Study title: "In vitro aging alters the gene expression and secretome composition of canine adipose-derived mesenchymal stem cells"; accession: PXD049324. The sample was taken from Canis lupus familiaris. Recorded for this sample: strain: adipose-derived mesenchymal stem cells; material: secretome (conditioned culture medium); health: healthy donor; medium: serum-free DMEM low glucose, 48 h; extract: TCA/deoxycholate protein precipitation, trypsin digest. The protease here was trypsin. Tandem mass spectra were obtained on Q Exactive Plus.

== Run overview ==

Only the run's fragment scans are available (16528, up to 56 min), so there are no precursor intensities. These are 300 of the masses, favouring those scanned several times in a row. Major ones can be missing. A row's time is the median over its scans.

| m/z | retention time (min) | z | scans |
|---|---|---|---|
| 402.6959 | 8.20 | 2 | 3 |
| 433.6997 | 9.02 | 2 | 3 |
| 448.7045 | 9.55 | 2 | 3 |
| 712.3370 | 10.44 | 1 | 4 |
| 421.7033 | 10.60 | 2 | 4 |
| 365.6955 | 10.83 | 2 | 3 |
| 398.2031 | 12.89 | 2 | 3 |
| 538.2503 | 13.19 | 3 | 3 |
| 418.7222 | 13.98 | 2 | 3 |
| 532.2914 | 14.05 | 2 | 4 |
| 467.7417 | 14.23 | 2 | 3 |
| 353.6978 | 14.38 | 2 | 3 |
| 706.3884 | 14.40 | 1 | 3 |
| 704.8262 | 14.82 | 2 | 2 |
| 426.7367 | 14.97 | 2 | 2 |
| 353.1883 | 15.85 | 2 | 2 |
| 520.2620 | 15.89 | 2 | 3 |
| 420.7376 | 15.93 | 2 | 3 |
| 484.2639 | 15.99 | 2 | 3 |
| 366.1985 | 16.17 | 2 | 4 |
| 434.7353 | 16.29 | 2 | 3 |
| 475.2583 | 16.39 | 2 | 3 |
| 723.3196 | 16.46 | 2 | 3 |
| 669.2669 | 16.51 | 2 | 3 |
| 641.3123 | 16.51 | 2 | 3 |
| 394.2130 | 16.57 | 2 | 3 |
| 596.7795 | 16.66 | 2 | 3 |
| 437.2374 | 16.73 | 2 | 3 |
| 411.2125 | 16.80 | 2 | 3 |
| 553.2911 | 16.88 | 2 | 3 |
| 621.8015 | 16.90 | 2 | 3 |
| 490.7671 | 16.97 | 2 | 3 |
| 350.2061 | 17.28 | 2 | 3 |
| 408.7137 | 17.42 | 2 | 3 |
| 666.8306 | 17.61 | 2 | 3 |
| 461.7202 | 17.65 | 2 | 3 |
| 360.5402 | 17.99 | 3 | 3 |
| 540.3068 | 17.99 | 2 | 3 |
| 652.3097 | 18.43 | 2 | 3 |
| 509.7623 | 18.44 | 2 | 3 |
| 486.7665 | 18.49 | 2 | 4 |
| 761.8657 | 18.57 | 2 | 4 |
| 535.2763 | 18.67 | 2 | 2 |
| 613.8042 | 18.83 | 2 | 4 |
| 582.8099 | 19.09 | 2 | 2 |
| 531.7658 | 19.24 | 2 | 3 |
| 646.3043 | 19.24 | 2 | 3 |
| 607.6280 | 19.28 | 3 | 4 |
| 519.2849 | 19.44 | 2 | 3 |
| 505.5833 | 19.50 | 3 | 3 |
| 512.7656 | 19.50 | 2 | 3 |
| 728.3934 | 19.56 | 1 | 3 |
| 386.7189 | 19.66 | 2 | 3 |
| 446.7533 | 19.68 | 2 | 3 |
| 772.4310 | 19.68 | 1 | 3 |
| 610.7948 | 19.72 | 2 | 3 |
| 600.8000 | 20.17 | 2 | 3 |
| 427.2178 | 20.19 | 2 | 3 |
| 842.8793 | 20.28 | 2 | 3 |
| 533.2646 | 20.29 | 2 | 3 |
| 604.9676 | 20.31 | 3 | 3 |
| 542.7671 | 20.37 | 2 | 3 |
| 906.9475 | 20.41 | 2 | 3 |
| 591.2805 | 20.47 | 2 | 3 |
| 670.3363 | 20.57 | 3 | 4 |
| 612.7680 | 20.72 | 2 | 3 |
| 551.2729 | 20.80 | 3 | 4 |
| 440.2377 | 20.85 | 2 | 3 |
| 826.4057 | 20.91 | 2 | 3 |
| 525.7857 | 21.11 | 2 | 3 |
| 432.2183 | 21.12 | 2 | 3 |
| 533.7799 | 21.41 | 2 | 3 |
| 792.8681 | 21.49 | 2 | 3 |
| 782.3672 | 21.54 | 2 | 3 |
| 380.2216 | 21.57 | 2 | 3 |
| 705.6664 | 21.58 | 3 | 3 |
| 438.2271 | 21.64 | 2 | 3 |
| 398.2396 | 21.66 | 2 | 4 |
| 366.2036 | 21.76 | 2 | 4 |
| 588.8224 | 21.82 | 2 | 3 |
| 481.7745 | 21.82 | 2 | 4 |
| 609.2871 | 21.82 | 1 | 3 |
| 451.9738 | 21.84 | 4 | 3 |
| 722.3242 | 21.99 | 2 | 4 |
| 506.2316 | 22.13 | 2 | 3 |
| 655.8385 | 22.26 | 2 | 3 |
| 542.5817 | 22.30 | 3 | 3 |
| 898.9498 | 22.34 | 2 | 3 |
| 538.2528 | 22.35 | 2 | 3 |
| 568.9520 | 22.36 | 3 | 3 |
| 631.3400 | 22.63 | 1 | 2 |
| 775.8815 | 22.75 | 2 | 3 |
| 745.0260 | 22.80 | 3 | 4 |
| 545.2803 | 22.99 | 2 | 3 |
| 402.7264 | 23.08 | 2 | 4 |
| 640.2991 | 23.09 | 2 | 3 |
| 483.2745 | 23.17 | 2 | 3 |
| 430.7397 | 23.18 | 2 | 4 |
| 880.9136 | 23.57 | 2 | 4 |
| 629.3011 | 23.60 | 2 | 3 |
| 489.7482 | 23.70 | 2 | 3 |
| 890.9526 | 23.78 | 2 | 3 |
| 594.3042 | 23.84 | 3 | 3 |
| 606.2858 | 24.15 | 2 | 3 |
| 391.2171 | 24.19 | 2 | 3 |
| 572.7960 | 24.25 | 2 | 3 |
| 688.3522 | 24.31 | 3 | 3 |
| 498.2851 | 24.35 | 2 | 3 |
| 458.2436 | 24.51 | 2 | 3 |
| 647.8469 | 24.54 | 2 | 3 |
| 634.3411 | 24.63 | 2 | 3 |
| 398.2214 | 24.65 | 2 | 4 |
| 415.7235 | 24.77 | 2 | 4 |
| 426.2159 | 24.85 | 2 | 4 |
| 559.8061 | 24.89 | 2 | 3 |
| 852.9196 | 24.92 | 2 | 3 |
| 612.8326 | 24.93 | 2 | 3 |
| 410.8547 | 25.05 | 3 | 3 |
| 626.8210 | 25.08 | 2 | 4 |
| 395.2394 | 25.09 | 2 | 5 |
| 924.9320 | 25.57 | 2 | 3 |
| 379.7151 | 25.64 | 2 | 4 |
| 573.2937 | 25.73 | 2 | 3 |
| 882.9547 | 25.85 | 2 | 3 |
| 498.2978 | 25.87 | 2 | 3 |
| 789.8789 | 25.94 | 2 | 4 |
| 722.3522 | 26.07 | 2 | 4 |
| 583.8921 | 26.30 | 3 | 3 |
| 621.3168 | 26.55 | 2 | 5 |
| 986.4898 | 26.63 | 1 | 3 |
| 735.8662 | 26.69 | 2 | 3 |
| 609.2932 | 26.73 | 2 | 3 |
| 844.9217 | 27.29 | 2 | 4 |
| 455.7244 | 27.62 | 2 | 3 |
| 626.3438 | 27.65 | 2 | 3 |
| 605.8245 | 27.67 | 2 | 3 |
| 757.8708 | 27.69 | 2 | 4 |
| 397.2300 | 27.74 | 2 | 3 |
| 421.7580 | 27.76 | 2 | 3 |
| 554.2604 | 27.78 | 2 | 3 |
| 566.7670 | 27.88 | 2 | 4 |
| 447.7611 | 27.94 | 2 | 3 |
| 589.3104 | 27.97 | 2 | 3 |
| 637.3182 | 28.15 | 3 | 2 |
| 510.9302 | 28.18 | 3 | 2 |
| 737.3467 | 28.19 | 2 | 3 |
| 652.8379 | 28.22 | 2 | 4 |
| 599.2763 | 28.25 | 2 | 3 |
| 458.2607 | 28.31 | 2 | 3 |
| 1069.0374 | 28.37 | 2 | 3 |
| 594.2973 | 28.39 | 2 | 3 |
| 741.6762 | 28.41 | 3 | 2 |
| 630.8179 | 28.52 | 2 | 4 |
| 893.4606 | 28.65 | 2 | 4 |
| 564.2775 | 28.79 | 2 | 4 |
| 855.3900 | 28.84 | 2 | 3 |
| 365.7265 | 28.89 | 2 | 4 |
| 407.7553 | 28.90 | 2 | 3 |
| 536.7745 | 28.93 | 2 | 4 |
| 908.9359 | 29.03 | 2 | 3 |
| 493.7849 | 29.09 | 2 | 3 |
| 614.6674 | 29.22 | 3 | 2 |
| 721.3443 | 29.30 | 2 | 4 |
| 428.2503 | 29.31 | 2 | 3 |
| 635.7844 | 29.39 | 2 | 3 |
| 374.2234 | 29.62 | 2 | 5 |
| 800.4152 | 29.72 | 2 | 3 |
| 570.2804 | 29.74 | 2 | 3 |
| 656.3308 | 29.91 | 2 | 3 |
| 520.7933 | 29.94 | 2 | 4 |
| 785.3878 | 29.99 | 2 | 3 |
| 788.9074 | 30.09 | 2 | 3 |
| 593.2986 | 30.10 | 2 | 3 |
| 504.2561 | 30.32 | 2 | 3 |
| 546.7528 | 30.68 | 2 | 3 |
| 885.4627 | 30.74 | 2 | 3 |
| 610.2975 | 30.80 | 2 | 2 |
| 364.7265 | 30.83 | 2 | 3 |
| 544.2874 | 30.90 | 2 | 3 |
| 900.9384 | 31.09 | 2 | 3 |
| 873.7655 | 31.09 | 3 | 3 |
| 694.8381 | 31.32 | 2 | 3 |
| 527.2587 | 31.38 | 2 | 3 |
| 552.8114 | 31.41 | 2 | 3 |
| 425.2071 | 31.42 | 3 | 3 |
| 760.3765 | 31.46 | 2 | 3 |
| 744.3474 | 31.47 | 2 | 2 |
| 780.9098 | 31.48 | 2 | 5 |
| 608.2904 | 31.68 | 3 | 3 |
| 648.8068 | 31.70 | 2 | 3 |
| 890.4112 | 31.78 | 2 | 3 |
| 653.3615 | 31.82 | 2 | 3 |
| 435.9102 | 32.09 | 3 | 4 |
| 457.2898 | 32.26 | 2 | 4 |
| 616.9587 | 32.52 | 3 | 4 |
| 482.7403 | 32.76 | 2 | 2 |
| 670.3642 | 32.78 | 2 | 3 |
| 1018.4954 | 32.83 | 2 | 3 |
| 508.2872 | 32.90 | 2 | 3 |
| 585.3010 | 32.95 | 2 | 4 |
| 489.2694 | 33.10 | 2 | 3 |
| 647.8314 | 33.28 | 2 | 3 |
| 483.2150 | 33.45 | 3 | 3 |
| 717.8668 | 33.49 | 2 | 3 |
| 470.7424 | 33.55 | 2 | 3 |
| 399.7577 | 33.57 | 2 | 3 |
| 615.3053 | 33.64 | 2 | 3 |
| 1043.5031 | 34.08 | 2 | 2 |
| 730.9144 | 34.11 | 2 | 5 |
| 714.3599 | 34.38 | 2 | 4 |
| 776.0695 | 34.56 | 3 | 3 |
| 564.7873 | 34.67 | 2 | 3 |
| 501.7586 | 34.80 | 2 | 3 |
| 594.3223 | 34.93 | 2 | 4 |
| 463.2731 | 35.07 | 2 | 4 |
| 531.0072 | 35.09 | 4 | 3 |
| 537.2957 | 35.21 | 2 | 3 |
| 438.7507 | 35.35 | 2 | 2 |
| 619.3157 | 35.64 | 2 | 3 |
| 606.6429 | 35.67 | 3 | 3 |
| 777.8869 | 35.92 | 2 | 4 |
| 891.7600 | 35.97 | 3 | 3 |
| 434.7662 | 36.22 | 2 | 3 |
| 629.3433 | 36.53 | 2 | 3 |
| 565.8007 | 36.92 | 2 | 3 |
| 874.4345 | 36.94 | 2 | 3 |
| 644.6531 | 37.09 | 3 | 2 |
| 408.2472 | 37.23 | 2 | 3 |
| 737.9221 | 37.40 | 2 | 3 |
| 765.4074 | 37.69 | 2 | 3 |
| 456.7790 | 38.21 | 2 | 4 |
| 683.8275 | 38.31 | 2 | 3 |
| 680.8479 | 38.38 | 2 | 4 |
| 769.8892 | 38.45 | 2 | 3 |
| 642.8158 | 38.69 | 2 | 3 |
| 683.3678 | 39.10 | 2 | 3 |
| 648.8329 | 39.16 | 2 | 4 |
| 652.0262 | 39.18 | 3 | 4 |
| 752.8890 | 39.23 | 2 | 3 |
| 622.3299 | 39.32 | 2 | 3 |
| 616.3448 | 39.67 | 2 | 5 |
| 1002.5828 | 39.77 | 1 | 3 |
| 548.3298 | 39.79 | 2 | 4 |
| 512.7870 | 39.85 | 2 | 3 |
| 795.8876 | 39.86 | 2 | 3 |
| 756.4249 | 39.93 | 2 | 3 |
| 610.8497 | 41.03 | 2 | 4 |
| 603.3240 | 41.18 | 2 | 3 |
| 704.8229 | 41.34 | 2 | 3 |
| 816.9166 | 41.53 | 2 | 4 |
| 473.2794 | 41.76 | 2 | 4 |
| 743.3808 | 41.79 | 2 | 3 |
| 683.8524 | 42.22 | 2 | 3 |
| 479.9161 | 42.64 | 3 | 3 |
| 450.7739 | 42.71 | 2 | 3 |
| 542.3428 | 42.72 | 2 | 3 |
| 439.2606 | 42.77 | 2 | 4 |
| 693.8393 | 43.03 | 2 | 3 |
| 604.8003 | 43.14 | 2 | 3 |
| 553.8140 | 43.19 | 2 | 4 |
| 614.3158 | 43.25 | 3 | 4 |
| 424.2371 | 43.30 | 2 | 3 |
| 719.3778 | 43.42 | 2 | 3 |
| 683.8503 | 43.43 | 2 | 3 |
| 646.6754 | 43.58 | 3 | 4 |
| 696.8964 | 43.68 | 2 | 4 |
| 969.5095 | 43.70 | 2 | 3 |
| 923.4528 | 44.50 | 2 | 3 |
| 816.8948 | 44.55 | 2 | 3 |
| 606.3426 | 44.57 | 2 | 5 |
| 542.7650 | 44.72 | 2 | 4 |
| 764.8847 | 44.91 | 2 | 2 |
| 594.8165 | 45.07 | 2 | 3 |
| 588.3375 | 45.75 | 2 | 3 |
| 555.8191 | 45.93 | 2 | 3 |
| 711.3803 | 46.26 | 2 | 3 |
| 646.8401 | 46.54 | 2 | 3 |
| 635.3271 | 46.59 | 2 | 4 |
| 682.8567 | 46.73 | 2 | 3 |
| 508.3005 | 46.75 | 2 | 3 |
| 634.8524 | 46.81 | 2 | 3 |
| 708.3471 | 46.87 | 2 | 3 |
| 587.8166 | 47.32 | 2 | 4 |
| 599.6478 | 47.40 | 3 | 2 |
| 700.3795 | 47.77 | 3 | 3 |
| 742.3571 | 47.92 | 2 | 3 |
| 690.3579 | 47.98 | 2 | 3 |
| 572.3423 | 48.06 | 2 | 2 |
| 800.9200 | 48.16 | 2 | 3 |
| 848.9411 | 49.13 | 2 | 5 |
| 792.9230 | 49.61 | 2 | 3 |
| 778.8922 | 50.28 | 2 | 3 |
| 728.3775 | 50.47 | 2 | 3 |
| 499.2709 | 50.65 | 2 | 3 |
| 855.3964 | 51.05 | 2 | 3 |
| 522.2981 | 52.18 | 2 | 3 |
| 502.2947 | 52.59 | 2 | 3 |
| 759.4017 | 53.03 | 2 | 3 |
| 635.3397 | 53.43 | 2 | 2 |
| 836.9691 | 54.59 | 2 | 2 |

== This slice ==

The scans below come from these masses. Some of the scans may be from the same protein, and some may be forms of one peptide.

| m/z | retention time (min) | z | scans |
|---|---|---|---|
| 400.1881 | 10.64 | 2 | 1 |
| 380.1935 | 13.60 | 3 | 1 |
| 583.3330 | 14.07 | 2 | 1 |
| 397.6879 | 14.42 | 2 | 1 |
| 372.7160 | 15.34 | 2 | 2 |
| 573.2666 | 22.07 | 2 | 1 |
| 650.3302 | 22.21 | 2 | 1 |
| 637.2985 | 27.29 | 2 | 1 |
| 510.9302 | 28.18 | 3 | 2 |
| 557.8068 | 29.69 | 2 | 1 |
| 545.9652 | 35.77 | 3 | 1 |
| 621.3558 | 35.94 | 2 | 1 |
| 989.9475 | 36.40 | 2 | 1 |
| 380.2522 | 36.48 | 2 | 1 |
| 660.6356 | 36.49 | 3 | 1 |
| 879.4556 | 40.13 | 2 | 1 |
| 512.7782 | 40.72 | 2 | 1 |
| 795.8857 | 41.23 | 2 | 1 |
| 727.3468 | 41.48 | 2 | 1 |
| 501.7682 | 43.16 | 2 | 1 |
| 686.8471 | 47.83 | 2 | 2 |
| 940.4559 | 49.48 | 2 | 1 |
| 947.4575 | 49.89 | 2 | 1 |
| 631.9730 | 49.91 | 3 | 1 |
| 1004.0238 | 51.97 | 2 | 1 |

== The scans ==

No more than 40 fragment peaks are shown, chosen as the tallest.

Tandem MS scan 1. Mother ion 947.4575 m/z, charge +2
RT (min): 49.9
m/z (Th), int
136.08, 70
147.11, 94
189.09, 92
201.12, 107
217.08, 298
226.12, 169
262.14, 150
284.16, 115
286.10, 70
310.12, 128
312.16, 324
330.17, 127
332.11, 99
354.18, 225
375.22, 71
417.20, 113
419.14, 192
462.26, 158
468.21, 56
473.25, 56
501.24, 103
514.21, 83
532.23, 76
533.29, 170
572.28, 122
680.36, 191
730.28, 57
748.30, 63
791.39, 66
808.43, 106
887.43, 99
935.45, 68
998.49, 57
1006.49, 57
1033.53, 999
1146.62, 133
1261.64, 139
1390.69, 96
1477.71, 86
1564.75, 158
Assigned peaks:
y1 +K: 147.11
y2 +D: 262.14
y3 +L: 375.22
y4 +S: 462.26
y5 +A: 533.29
y6 +F: 680.36
y7 +Q: 808.43
y9 +PQ: 1033.53
y10 +L: 1146.62
y11 +D: 1261.64
y12 +E: 1390.69
y13 +S: 1477.71
y14 +S: 1564.75
b2 +DT: 217.08
b3 +I: 330.17
b4 +S: 417.20
b7 +SED: 748.30
y7-17: 791.39
b3-18: 312.16
b7-18: 730.28
a2: 189.09
int(IS): 201.12
int(PQ): 226.12
int(SED): 332.11
int(PQQ): 354.18
int(SSED): 419.14
int(PQQF): 501.24
int(PQQFA): 572.28
Ranking:
- DTISSEDLPQQFASLDK (prob. 0.99)
From: Vitamin K-dependent protein S (A0A8C0NJL7)

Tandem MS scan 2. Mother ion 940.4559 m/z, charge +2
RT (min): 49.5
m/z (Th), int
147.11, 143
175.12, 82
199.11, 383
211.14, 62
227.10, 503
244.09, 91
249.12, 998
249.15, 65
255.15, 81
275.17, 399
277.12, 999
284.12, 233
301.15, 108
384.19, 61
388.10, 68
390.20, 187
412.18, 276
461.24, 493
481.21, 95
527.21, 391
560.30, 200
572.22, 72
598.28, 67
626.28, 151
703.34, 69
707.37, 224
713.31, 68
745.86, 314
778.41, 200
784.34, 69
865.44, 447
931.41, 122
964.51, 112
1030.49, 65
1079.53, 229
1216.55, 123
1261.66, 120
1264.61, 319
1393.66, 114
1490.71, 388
Assigned peaks:
y1 +K: 147.11
y2 +Q: 275.17
y4 +AD: 461.24
y5 +V: 560.30
y6 +F: 707.37
y7 +A: 778.41
y8 +S: 865.44
y9 +V: 964.51
y10 +D: 1079.53
y12 +GQ: 1264.61
y13 +E: 1393.66
y14^2 +P: 745.86
b2 +EF: 277.12
b3 +L: 390.20
b14: 1490.71
b5-18: 598.28
a2: 249.12
int(PE-28): 199.11
int(LP): 211.14
int(PE): 227.10
int(QD): 244.09
int(PEG): 284.12
int(PEGQ): 412.18
int(PEGQD): 527.21
int(PEGQDV): 626.28
Ranking:
- EFLPEGQDVSAFVADQK (prob. 0.99)
From: Eukaryotic translation initiation factor 4 gamma 1 (EIF4G1, A0A8C0TV87)

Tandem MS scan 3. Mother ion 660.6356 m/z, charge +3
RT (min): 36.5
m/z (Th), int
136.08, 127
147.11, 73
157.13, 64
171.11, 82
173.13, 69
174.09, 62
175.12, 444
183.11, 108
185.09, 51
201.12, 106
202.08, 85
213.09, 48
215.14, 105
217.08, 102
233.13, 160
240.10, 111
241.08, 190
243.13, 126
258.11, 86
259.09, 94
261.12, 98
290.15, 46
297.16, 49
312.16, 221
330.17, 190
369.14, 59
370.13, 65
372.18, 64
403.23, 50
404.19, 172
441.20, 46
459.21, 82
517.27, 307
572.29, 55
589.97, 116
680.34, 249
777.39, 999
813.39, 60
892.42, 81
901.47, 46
Assigned peaks:
y1 +R: 175.12
y2 +D: 290.15
y3 +N: 404.19
y4 +L: 517.27
y5 +Y: 680.34
y6 +P: 777.39
y7 +D: 892.42
b2 +IS: 201.12
b3 +E: 330.17
b5 +IE: 572.29
b2-18: 183.11
b3-18: 312.16
a2: 173.13
int(DP-28): 185.09
int(DP): 213.09
int(EI-28): 215.14
int(SE): 217.08
int(PY-28): 233.13
int(EQ-18): 240.10
int(EE-18): 241.08
int(EI): 243.13
int(EQ): 258.11
int(EE): 259.09
int(PY): 261.12
int(EIE): 372.18
int(SEIE): 459.21
imm Y: 136.08
Ranking:
- ISEIEEEQEDPYLNDR at M+1 (prob. 0.99)
From: Fibulin-1 (FBLN1, A0A8P0P8W2)

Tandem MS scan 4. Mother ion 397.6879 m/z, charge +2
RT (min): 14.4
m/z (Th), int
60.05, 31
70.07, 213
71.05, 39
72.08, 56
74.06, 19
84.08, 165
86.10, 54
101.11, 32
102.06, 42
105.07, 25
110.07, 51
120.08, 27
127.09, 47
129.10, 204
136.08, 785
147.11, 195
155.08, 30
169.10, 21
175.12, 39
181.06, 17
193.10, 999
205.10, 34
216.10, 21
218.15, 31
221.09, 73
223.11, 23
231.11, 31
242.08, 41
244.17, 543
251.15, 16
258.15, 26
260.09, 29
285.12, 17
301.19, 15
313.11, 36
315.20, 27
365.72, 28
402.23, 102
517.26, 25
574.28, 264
Assigned peaks:
y1 +K: 147.11
y2 +P: 244.17
y3 +A: 315.20
y4 +S: 402.23
y5 +D: 517.26
y6 +G: 574.28
b2 +GY: 221.09
y1-18: 129.10
a2: 193.10
int(AP): 169.10
int(GDS-18): 242.08
int(GDS): 260.09
imm S: 60.05
imm P: 70.07
imm K-17: 84.08
imm K: 101.11
imm Y: 136.08
Ranking:
- GYGDSAPK (prob. 0.99)
From: Adenylyl cyclase-associated protein (CAP1, A0A8C0YXX5)

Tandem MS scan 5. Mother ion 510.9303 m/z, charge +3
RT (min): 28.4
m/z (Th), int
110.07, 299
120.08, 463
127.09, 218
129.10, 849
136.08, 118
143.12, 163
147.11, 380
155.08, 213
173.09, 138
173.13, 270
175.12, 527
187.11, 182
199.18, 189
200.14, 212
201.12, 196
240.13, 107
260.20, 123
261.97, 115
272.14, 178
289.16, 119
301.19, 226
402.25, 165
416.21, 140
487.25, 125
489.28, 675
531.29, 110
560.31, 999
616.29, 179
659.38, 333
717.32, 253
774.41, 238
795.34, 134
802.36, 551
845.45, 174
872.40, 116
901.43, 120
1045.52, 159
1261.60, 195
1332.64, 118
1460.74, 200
Assigned peaks: none made
Ranking: no confident match

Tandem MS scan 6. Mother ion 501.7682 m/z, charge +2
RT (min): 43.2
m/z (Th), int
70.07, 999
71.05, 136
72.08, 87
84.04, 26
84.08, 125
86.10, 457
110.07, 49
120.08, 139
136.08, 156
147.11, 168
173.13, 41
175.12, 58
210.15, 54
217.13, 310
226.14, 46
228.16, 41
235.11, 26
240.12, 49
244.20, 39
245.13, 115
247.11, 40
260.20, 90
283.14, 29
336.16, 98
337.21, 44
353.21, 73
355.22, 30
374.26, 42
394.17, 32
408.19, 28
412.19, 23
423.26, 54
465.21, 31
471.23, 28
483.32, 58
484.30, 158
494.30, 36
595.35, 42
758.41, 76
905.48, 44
Assigned peaks:
y1 +K: 147.11
y2 +L: 260.20
y3 +Y: 423.26
y4 +A: 494.30
y5 +T: 595.35
y6 +Y: 758.41
y7 +F: 905.48
b2 +PF: 245.13
b3 +Y: 408.19
a2: 217.13
int(AY): 235.11
int(YTA): 336.16
int(FYT-18): 394.17
int(FYT): 412.19
imm P: 70.07
imm K-17: 84.08
imm L/I: 86.10
imm F: 120.08
imm Y: 136.08
Ranking:
- PFYTAYLK (prob. 0.99)
From: Sulfhydryl oxidase (QSOX1, A0A8C0PUZ8)

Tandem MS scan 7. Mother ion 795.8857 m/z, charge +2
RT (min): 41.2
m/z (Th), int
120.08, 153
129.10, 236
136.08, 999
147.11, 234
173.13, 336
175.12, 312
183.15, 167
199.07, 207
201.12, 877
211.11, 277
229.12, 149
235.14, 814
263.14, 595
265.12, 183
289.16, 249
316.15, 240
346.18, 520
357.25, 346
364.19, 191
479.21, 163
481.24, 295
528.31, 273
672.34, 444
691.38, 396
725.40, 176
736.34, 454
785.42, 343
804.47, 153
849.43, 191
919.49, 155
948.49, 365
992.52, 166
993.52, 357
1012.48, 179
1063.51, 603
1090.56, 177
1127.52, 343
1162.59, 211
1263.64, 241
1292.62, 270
Assigned peaks:
y1 +R: 175.12
y3 +GG: 289.16
y7: 736.34
y8 +L: 849.43
y9 +Y: 1012.48
y10 +D: 1127.52
b2 +VY: 263.14
b3 +T: 364.19
y7-64: 672.34
y8-64: 785.42
y9-64: 948.49
y10-64: 1063.51
y11-64: 1162.59
y12-64: 1263.64
b3-18: 346.18
a2: 235.14
int(TVD): 316.15
int(YTVD): 479.21
imm Y: 136.08
Ranking:
- VYTVDYLSNM[Oxidation]VGGR at M+1 (prob. 0.99)
From: Bleomycin hydrolase (BLMH, A0A8C0Q1A1)

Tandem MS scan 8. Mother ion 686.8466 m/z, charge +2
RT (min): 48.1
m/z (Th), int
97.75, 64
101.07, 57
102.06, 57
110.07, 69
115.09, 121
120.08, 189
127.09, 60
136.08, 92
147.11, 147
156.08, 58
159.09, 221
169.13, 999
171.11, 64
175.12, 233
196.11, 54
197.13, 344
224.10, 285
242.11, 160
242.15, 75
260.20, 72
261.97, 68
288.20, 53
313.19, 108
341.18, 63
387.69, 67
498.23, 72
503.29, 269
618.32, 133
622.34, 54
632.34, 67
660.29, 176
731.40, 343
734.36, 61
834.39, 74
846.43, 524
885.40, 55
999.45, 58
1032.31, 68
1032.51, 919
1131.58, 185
Assigned peaks:
y1 +R: 175.12
y2 +L: 288.20
y4 +NT: 503.29
y5 +D: 618.32
y6 +L: 731.40
y7 +D: 846.43
y8 +W: 1032.51
y9 +V: 1131.58
b3 +GSP: 242.11
b4 +V: 341.18
b3-18: 224.10
a4: 313.19
int(PV-28): 169.13
int(PV): 197.13
int(PVWD): 498.23
imm W: 159.09
Ranking:
- GSPVWDLDNTLR (prob. 0.99)
From: Sulfhydryl oxidase (QSOX1, A0A8C0PUZ8)

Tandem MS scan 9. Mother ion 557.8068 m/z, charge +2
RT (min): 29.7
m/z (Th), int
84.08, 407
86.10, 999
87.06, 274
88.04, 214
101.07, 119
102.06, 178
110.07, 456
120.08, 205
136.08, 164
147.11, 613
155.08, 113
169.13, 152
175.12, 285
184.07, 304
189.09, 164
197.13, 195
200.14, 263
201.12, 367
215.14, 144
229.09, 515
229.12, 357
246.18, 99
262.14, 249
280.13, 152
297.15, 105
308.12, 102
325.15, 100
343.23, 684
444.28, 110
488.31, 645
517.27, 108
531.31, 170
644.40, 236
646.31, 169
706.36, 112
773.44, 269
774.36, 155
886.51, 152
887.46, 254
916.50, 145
Assigned peaks:
y1 +K: 147.11
y2 +V: 246.18
y3 +P: 343.23
y4 +T: 444.28
y5 +S: 531.31
y6 +L: 644.40
y7 +E: 773.44
b2 +NN: 229.09
b3-17: 325.15
a1: 87.06
int(PV-28): 169.13
int(ST): 189.09
int(PV): 197.13
int(LS): 201.12
imm K-17: 84.08
imm L/I: 86.10
imm E: 102.06
Ranking:
- NNLELSTPVK (prob. 0.99)
From: Vitamin K-dependent protein S (A0A8C0NJL7)

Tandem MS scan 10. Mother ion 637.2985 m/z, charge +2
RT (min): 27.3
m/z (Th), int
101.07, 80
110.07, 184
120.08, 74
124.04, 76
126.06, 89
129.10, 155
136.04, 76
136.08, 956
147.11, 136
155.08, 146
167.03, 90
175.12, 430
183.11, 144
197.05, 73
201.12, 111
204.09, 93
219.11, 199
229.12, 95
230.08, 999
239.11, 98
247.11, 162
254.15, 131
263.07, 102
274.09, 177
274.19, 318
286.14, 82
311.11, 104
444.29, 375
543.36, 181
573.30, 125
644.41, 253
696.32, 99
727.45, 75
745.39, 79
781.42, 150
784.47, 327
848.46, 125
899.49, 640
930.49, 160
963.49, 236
Assigned peaks:
y1 +R: 175.12
y2 +V: 274.19
y4 +GI: 444.29
y5 +V: 543.36
y6 +T: 644.41
y8 +GM[Oxidation]: 848.46
y9 +D: 963.49
b2 +YM[Oxidation]: 311.11
y8-64: 784.47
y9-64: 899.49
b2-64: 247.11
imm Y: 136.08
Ranking:
- YM[Oxidation]DGM[Oxidation]TVGIVR (prob. 0.99)
From: Fibulin-1 (FBLN1, A0A8P0P8W2)

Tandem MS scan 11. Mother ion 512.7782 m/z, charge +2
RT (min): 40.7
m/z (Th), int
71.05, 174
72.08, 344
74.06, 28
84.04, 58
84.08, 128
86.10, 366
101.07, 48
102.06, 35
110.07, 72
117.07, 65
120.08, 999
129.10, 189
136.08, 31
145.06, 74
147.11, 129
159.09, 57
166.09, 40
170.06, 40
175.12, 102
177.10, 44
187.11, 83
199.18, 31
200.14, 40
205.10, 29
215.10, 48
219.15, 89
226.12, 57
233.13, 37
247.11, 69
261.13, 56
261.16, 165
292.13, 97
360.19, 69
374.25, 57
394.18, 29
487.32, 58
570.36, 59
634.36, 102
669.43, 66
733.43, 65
Assigned peaks:
y1 +K: 147.11
y2 +N: 261.16
y4 +LL: 487.32
y5 +M[Oxidation]: 634.36
y6 +V: 733.43
b2 +SG: 145.06
b3 +F: 292.13
y1-18: 129.10
y5-64: 570.36
y6-64: 669.43
a2: 117.07
int(GF-28): 177.10
int(GF): 205.10
int(M[Oxidation]L-28): 233.13
int(VM[Oxidation]): 247.11
int(M[Oxidation]L): 261.13
int(VM[Oxidation]L): 360.19
int(FVM[Oxidation]): 394.18
imm V: 72.08
imm K-17: 84.08
imm L/I: 86.10
imm F: 120.08
Ranking:
- SGFVM[Oxidation]LLNK (prob. 0.99)
From: Vitamin K-dependent protein S (A0A8C0NJL7)

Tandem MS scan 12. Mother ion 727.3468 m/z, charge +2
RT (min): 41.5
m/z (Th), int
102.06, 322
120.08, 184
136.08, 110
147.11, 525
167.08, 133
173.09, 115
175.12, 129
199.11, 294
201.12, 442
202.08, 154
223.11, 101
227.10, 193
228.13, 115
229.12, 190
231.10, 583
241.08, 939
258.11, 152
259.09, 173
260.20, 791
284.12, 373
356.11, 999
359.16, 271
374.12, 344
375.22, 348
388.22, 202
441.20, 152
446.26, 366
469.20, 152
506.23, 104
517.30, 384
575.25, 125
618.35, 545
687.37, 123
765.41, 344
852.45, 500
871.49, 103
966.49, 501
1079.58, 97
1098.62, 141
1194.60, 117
Assigned peaks:
y1 +K: 147.11
y2 +L: 260.20
y3 +D: 375.22
y4 +A: 446.26
y6 +TA: 618.35
y7 +F: 765.41
y8 +S: 852.45
y9 +N: 966.49
y10 +L: 1079.58
y11 +D: 1194.60
b2 +EE: 259.09
b3 +D: 374.12
b2-18: 241.08
b3-18: 356.11
b4-18: 469.20
a1: 102.06
a2: 231.10
int(TA): 173.09
int(DL-28): 201.12
int(NS): 202.08
int(LN): 228.13
int(DL): 229.12
int(AAD): 258.11
int(TAAD): 359.16
imm F: 120.08
Ranking:
- EEDLNSFTAADLK at M+1 (prob. 0.99)
From: Leukotriene A(4) hydrolase (LTA4H, A0A8C0P7C5)

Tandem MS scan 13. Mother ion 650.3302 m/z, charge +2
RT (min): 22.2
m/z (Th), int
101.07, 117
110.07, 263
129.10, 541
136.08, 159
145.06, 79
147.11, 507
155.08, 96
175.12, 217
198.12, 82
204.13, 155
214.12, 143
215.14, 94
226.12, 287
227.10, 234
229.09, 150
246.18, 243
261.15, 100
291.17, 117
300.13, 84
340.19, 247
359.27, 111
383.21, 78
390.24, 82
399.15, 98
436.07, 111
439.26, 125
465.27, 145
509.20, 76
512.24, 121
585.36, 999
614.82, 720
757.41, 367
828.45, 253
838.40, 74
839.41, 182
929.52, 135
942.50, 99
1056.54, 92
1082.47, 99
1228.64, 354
Assigned peaks:
y1 +K: 147.11
y2 +V: 246.18
y3 +I: 359.27
y5 +PE: 585.36
y7 +GD: 757.41
y8 +A: 828.45
y9 +N: 942.50
y10 +N: 1056.54
b2 +GS: 145.06
y1-18: 129.10
b3-18: 226.12
int(PEI): 340.19
int(GDPE): 399.15
int(PEIV): 439.26
Ranking:
- GSVNNAGDPEIVK (prob. 0.99)
From: Nardilysin (NRDC, A0A8C0MU22)

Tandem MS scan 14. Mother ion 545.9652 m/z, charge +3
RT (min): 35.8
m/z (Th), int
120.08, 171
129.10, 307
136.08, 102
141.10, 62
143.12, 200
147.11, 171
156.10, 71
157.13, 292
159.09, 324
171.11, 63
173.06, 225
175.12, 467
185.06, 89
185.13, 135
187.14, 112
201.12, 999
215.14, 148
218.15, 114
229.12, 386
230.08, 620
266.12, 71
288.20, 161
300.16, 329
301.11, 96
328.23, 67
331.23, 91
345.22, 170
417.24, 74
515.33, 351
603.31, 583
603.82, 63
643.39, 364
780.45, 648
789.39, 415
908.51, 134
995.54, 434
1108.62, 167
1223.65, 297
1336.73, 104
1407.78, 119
Assigned peaks:
y1 +R: 175.12
y3 +AV: 345.22
y5 +GI: 515.33
y6 +Q: 643.39
y7 +H: 780.45
y8 +Q: 908.51
y9 +S: 995.54
y10 +L: 1108.62
y11 +D: 1223.65
y12 +L: 1336.73
y13 +A: 1407.78
b2 +EV: 229.12
b3 +A: 300.16
y11-17^2: 603.82
a2: 201.12
int(VA-28): 143.12
int(AL-28): 157.13
int(VA): 171.11
int(AL): 185.13
int(QH): 266.12
Ranking:
- EVALDLSQHQGIAVR (prob. 0.98)
From: Sulfhydryl oxidase (QSOX1, A0A8C0PUZ8)
Further peaks fit a co-eluting peptide: DGGAWGEELR (2+, m/z 545.25): b2 173.06, b3 230.08, y2 288.20, b4 301.11, y3 417.24, y5 603.31, y6 789.39

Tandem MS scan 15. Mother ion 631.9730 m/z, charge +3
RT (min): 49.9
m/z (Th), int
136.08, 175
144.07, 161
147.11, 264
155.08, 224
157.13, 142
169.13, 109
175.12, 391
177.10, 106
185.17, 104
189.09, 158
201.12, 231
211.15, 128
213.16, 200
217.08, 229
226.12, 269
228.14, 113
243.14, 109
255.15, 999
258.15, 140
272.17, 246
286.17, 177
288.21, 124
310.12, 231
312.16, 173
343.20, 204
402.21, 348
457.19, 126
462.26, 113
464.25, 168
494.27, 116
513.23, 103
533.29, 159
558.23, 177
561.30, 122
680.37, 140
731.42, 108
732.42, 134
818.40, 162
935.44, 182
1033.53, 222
Same neutral mass as scan 1, in a different charge state and at about the same time. Shared peaks include that scan's b2, y1, y4, y5, y6 and y9.
Assigned peaks:
y1 +K: 147.11
y4 +SLD: 462.26
y5 +A: 533.29
y6 +F: 680.37
y9 +PQQ: 1033.53
b2 +DT: 217.08
y5-18^2: 258.15
b3-18: 312.16
a2: 189.09
Ranking:
- DTISSEDLPQQFASLDK (prob. 0.90)
From: Vitamin K-dependent protein S (A0A8C0NJL7)

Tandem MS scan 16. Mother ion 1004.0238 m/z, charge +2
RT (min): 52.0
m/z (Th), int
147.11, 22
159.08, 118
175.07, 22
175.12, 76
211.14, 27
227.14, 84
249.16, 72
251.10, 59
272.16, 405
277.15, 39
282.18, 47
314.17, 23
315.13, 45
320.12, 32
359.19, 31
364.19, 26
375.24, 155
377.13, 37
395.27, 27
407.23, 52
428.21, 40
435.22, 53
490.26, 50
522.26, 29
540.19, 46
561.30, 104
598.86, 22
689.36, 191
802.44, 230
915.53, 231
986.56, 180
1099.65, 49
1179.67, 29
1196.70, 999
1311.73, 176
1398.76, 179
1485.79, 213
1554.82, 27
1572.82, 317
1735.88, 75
Assigned peaks:
y1 +R: 175.12
y3 +TV: 375.24
y4 +D: 490.26
y5 +A: 561.30
y6 +Q: 689.36
y7 +L: 802.44
y8 +L: 915.53
y9 +A: 986.56
y10 +L: 1099.65
y11 +P: 1196.70
y11^2: 598.86
y12 +D: 1311.73
y13 +S: 1398.76
y14 +S: 1485.79
y15 +S: 1572.82
y16 +Y: 1735.88
b2 +SA: 159.08
b3 +L: 272.16
b4 +Y: 435.22
b5 +S: 522.26
y11-17: 1179.67
y15-18: 1554.82
a4: 407.23
int(SS): 175.07
int(PL): 211.14
int(LY-28): 249.16
int(YS): 251.10
int(LY): 277.15
int(PLA): 282.18
int(QAD): 315.13
int(LYS): 364.19
int(SSSD): 377.13
int(PLAL): 395.27
int(LQAD): 428.21
Ranking:
- SALYSSSDPLALLQADTVR (prob. 0.99)
From: Sulfhydryl oxidase (QSOX1, A0A8C0PUZ8)

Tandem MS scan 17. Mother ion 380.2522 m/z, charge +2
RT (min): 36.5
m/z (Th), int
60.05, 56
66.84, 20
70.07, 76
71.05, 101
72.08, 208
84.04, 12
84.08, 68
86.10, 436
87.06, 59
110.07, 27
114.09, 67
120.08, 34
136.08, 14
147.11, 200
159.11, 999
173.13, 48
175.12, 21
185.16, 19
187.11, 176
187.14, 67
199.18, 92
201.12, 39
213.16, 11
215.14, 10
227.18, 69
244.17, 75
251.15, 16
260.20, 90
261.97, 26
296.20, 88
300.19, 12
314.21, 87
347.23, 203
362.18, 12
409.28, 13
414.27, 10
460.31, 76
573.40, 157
Assigned peaks:
y1 +K: 147.11
y2 +L: 260.20
y3 +S: 347.23
y4 +I: 460.31
y5 +L: 573.40
b2 +SV: 187.11
b3 +L: 300.19
a1: 60.05
a2: 159.11
int(IS-28): 173.13
int(VL-28): 185.16
int(LI-28): 199.18
int(IS): 201.12
int(VL): 213.16
int(LI): 227.18
int(LIS-18): 296.20
int(LIS): 314.21
imm V: 72.08
imm K-17: 84.08
imm L/I: 86.10
Ranking:
- SVLISLK (prob. 0.98)
From: Clathrin light chain (CLTA, A0A8C0SKM9)

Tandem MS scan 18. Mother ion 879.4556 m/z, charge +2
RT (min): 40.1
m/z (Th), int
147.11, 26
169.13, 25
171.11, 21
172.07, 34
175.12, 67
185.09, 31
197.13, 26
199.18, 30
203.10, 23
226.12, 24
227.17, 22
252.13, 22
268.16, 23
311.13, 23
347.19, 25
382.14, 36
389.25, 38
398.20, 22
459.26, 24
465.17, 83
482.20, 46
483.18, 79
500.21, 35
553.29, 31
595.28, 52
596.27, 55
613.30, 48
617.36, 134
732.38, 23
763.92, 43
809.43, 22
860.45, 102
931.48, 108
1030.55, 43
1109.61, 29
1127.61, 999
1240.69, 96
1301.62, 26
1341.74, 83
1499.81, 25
Assigned peaks:
y1 +R: 175.12
y3 +TL: 389.25
y5 +VE: 617.36
y6 +D: 732.38
y8 +GA: 860.45
y9 +A: 931.48
y10 +V: 1030.55
y11 +P: 1127.61
y12 +L: 1240.69
y13 +T: 1341.74
y15 +GT: 1499.81
b2 +NG: 172.07
b6-18: 500.21
b7-18: 613.30
int(PV-28): 169.13
int(VA): 171.11
int(TT-18): 185.09
int(PV): 197.13
int(TT): 203.10
int(PVA): 268.16
Ranking:
- NGSGTTLPVAGADVETLR (prob. 0.99)
From: Sulfhydryl oxidase (QSOX1, A0A8C0PUZ8)

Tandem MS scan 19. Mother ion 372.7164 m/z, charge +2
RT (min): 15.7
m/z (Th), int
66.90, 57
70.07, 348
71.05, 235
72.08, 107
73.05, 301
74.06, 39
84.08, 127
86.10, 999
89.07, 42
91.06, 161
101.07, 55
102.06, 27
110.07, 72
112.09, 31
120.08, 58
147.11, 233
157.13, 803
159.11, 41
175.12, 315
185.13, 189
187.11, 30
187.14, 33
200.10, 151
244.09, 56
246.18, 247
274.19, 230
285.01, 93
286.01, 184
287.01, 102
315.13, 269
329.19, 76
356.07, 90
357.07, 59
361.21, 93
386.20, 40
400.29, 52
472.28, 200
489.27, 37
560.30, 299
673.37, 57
Assigned peaks:
y1 +K: 147.11
y2 +V: 246.18
y3 +D: 361.21
y4 +Q: 489.27
y5 +A: 560.30
b2 +AL: 185.13
a2: 157.13
int(AQ): 200.10
int(QD): 244.09
int(AQD): 315.13
imm V: 72.08
imm K-17: 84.08
imm L/I: 86.10
imm Q: 101.07
Ranking:
- ALAQDVK (prob. 0.95)
From: Sulfhydryl oxidase (QSOX1, A0A8C0PUZ8)

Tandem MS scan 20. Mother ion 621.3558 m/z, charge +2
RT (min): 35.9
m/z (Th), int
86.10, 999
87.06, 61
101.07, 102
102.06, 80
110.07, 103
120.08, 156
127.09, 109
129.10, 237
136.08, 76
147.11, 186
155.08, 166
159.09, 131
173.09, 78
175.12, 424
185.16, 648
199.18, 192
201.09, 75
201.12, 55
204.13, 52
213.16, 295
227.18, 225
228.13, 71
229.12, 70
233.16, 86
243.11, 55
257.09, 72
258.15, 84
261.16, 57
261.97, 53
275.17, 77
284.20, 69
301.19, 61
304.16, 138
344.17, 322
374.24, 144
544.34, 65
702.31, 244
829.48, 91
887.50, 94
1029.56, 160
Assigned peaks:
y1 +K: 147.11
y2 +Q: 275.17
y3 +V: 374.24
y5 +GI: 544.34
y8 +GDL: 829.48
y10 +AE: 1029.56
b2 +VI: 213.16
b3 +A: 284.20
y1-18: 129.10
y2-17: 258.15
a2: 185.16
int(AE-28): 173.09
int(AE): 201.09
int(DL-28): 201.12
int(VQ): 228.13
int(DL): 229.12
imm L/I: 86.10
imm Q: 101.07
imm E: 102.06
Ranking:
- VIAEGDLGIVQK (prob. 0.99)
From: 3'(2'),5'-bisphosphate nucleotidase 1 (BPNT1, A0A8C0P8L9)

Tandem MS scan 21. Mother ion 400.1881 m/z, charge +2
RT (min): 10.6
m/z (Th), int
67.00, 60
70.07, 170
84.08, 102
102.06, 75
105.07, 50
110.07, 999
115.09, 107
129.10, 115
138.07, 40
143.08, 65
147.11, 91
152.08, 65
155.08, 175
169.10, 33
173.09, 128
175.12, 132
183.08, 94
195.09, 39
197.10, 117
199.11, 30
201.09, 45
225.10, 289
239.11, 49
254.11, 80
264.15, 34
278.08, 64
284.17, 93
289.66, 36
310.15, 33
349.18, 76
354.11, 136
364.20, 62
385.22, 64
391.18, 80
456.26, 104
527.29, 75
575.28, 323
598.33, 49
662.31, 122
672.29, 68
Assigned peaks:
y1 +R: 175.12
y3 +SS: 349.18
y5 +PE: 575.28
y6 +S: 662.31
b2 +HS: 225.10
a2: 197.10
parent-18^2: 391.18
imm P: 70.07
imm E: 102.06
imm H: 110.07
Ranking:
- HSPESSR (prob. 0.95)
From: Clathrin light chain (CLTA, A0A8C0SKM9)

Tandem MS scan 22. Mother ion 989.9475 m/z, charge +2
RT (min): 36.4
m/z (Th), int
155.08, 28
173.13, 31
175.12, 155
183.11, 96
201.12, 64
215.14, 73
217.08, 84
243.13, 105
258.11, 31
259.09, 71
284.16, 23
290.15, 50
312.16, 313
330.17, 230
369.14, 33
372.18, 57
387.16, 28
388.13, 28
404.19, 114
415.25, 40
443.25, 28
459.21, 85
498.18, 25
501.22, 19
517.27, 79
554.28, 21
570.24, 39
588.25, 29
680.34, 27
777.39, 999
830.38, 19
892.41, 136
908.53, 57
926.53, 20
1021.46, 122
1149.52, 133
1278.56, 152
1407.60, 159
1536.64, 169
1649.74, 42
Assigned peaks:
y1 +R: 175.12
y2 +D: 290.15
y3 +N: 404.19
y4 +L: 517.27
y5 +Y: 680.34
y6 +P: 777.39
y7 +D: 892.41
y8 +E: 1021.46
y9 +Q: 1149.52
y10 +E: 1278.56
y11 +E: 1407.60
y12 +E: 1536.64
y13 +I: 1649.74
b2 +IS: 201.12
b3 +E: 330.17
b4 +I: 443.25
b7 +EEE: 830.38
b2-18: 183.11
b3-18: 312.16
b5-18: 554.28
a2: 173.13
a4: 415.25
int(EI-28): 215.14
int(SE): 217.08
int(EI): 243.13
int(EQ): 258.11
int(EE): 259.09
int(EIE): 372.18
int(EEE): 388.13
int(SEIE): 459.21
int(EIEE): 501.22
Ranking:
- ISEIEEEQEDPYLNDR (prob. 0.99)
From: Fibulin-1 (FBLN1, A0A8P0P8W2)

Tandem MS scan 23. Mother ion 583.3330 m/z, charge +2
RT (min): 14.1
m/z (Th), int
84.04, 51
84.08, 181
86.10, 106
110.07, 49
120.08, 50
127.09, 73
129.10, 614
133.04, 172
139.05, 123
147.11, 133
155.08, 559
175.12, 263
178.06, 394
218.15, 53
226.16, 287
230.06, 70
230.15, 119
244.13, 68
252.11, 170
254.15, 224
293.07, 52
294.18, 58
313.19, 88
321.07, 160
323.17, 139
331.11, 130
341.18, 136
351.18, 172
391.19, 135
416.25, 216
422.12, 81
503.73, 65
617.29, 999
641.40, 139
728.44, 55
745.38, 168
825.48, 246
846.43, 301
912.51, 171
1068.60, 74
Assigned peaks:
y1 +K: 147.11
y2 +A: 218.15
y4 +PT: 416.25
y6 +PK: 641.40
y8 +PS: 825.48
y9 +S: 912.51
y11 +GV: 1068.60
b2 +PG: 155.08
b3 +V: 254.15
b4 +S: 341.18
y1-18: 129.10
b4-18: 323.17
a2: 127.09
a3: 226.16
a4: 313.19
int(GVS): 244.13
imm K-17: 84.08
Ranking:
- PGVSPSPKPTAK (prob. 0.99)
From: Adenylyl cyclase-associated protein (CAP1, A0A8C0YXX5)

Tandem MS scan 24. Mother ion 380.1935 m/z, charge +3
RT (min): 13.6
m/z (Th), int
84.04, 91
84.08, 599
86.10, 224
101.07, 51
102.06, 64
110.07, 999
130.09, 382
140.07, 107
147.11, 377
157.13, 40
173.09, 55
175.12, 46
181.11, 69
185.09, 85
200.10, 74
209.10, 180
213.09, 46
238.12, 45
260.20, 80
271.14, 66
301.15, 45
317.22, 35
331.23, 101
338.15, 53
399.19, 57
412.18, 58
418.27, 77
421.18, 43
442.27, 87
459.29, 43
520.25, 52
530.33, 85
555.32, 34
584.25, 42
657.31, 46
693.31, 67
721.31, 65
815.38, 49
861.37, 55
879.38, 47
Assigned peaks:
y1 +K: 147.11
y2 +L: 260.20
y3 +G: 317.22
y4 +T: 418.27
y5 +H: 555.32
b2 +HA: 209.10
b3 +E: 338.15
b5 +M[Oxidation]V: 584.25
b6 +H: 721.31
b8 +TG: 879.38
y1-17: 130.09
b4-64: 421.18
b5-64: 520.25
b6-64: 657.31
b8-64: 815.38
b8-18: 861.37
a2: 181.11
a6: 693.31
imm E-18: 84.04
imm K-17: 84.08
imm L/I: 86.10
imm E: 102.06
imm H: 110.07
Ranking:
- HAEM[Oxidation]VHTGLK (prob. 0.99)
From: Adenylyl cyclase-associated protein (CAP1, A0A8C0YXX5)

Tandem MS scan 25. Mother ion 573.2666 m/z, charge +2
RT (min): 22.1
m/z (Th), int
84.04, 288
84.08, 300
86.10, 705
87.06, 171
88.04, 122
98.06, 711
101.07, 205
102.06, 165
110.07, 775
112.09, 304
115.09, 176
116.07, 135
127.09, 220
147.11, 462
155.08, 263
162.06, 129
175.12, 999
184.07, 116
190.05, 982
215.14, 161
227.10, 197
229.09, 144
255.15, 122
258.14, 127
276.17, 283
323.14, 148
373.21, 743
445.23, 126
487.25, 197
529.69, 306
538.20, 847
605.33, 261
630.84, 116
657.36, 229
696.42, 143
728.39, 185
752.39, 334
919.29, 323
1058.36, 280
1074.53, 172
Assigned peaks:
y1 +K: 147.11
y3 +PE: 373.21
y4 +N: 487.25
y6 +GL: 657.36
y7 +A: 728.39
b1 +[Acetyl]-M[Oxidation]: 190.05
y2-18: 258.14
a1: 162.06
imm E-18: 84.04
imm K-17: 84.08
imm L/I: 86.10
imm N: 87.06
imm E: 102.06
Ranking:
- [Acetyl]-M[Oxidation]NNAGLNPEK (prob. 0.99)
From: Bleomycin hydrolase (BLMH, A0A8C0Q1A1)

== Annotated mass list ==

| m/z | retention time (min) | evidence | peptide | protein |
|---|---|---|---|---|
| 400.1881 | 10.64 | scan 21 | HSPESSR | CLTA |
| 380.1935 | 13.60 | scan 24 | HAEM[Oxidation]VHTGLK | CAP1 |
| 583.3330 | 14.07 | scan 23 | PGVSPSPKPTAK | CAP1 |
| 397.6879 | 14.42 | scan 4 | GYGDSAPK | CAP1 |
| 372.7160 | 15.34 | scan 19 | ALAQDVK | QSOX1 |
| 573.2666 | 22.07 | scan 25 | [Acetyl]-M[Oxidation]NNAGLNPEK | BLMH |
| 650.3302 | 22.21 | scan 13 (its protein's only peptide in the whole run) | GSVNNAGDPEIVK | NRDC (rests on one peptide) |
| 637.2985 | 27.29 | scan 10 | YM[Oxidation]DGM[Oxidation]TVGIVR | FBLN1 |
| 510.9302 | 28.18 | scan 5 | unassigned | - |
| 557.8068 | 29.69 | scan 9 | NNLELSTPVK | Vitamin K-dependent protein S (A0A8C0NJL7) |
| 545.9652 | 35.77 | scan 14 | EVALDLSQHQGIAVR | QSOX1 |
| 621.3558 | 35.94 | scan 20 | VIAEGDLGIVQK | BPNT1 |
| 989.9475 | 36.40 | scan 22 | ISEIEEEQEDPYLNDR | FBLN1 |
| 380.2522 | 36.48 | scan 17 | SVLISLK | CLTA |
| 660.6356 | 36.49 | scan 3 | ISEIEEEQEDPYLNDR at M+1 | FBLN1 |
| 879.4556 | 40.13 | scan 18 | NGSGTTLPVAGADVETLR | QSOX1 |
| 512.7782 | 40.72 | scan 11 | SGFVM[Oxidation]LLNK | Vitamin K-dependent protein S (A0A8C0NJL7) |
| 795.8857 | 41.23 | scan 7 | VYTVDYLSNM[Oxidation]VGGR at M+1 | BLMH |
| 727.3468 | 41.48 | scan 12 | EEDLNSFTAADLK at M+1 | LTA4H |
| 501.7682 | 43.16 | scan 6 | PFYTAYLK | QSOX1 |
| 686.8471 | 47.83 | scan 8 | GSPVWDLDNTLR | QSOX1 |
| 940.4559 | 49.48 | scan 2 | EFLPEGQDVSAFVADQK | EIF4G1 |
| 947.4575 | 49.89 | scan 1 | DTISSEDLPQQFASLDK | Vitamin K-dependent protein S (A0A8C0NJL7) |
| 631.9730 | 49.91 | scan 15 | DTISSEDLPQQFASLDK | Vitamin K-dependent protein S (A0A8C0NJL7) |
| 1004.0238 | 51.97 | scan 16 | SALYSSSDPLALLQADTVR | QSOX1 |

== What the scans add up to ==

- Scans 1, 9, 11 and 15: 3 peptides of Vitamin K-dependent protein S (A0A8C0NJL7). These scans cover residues 195-203, 590-599 and 601-617 of its 684 residues.
- Scans 3, 10 and 22: 2 peptides of Fibulin-1 (FBLN1, A0A8P0P8W2). These scans cover residues 223-238 and 710-720 of its 762 residues.
- Scans 4, 23 and 24: 3 peptides of Adenylyl cyclase-associated protein (CAP1, A0A8C0YXX5). These scans cover residues 30-37, 72-81 and 305-316 of its 475 residues.
- Scans 6, 8, 14, 16, 18 and 19: 6 peptides of Sulfhydryl oxidase (QSOX1, A0A8C0PUZ8). These scans cover residues 31-49, 80-86, 128-145, 200-214, 255-262 and 516-527 of its 740 residues.
- Scans 7 and 25: 2 peptides of Bleomycin hydrolase (BLMH, A0A8C0Q1A1). These scans cover residues 1-10 and 283-296 of its 455 residues.
- Scans 17 and 21: 2 peptides of Clathrin light chain (CLTA, A0A8C0SKM9). These scans cover residues 276-282 and 457-463 of its 469 residues.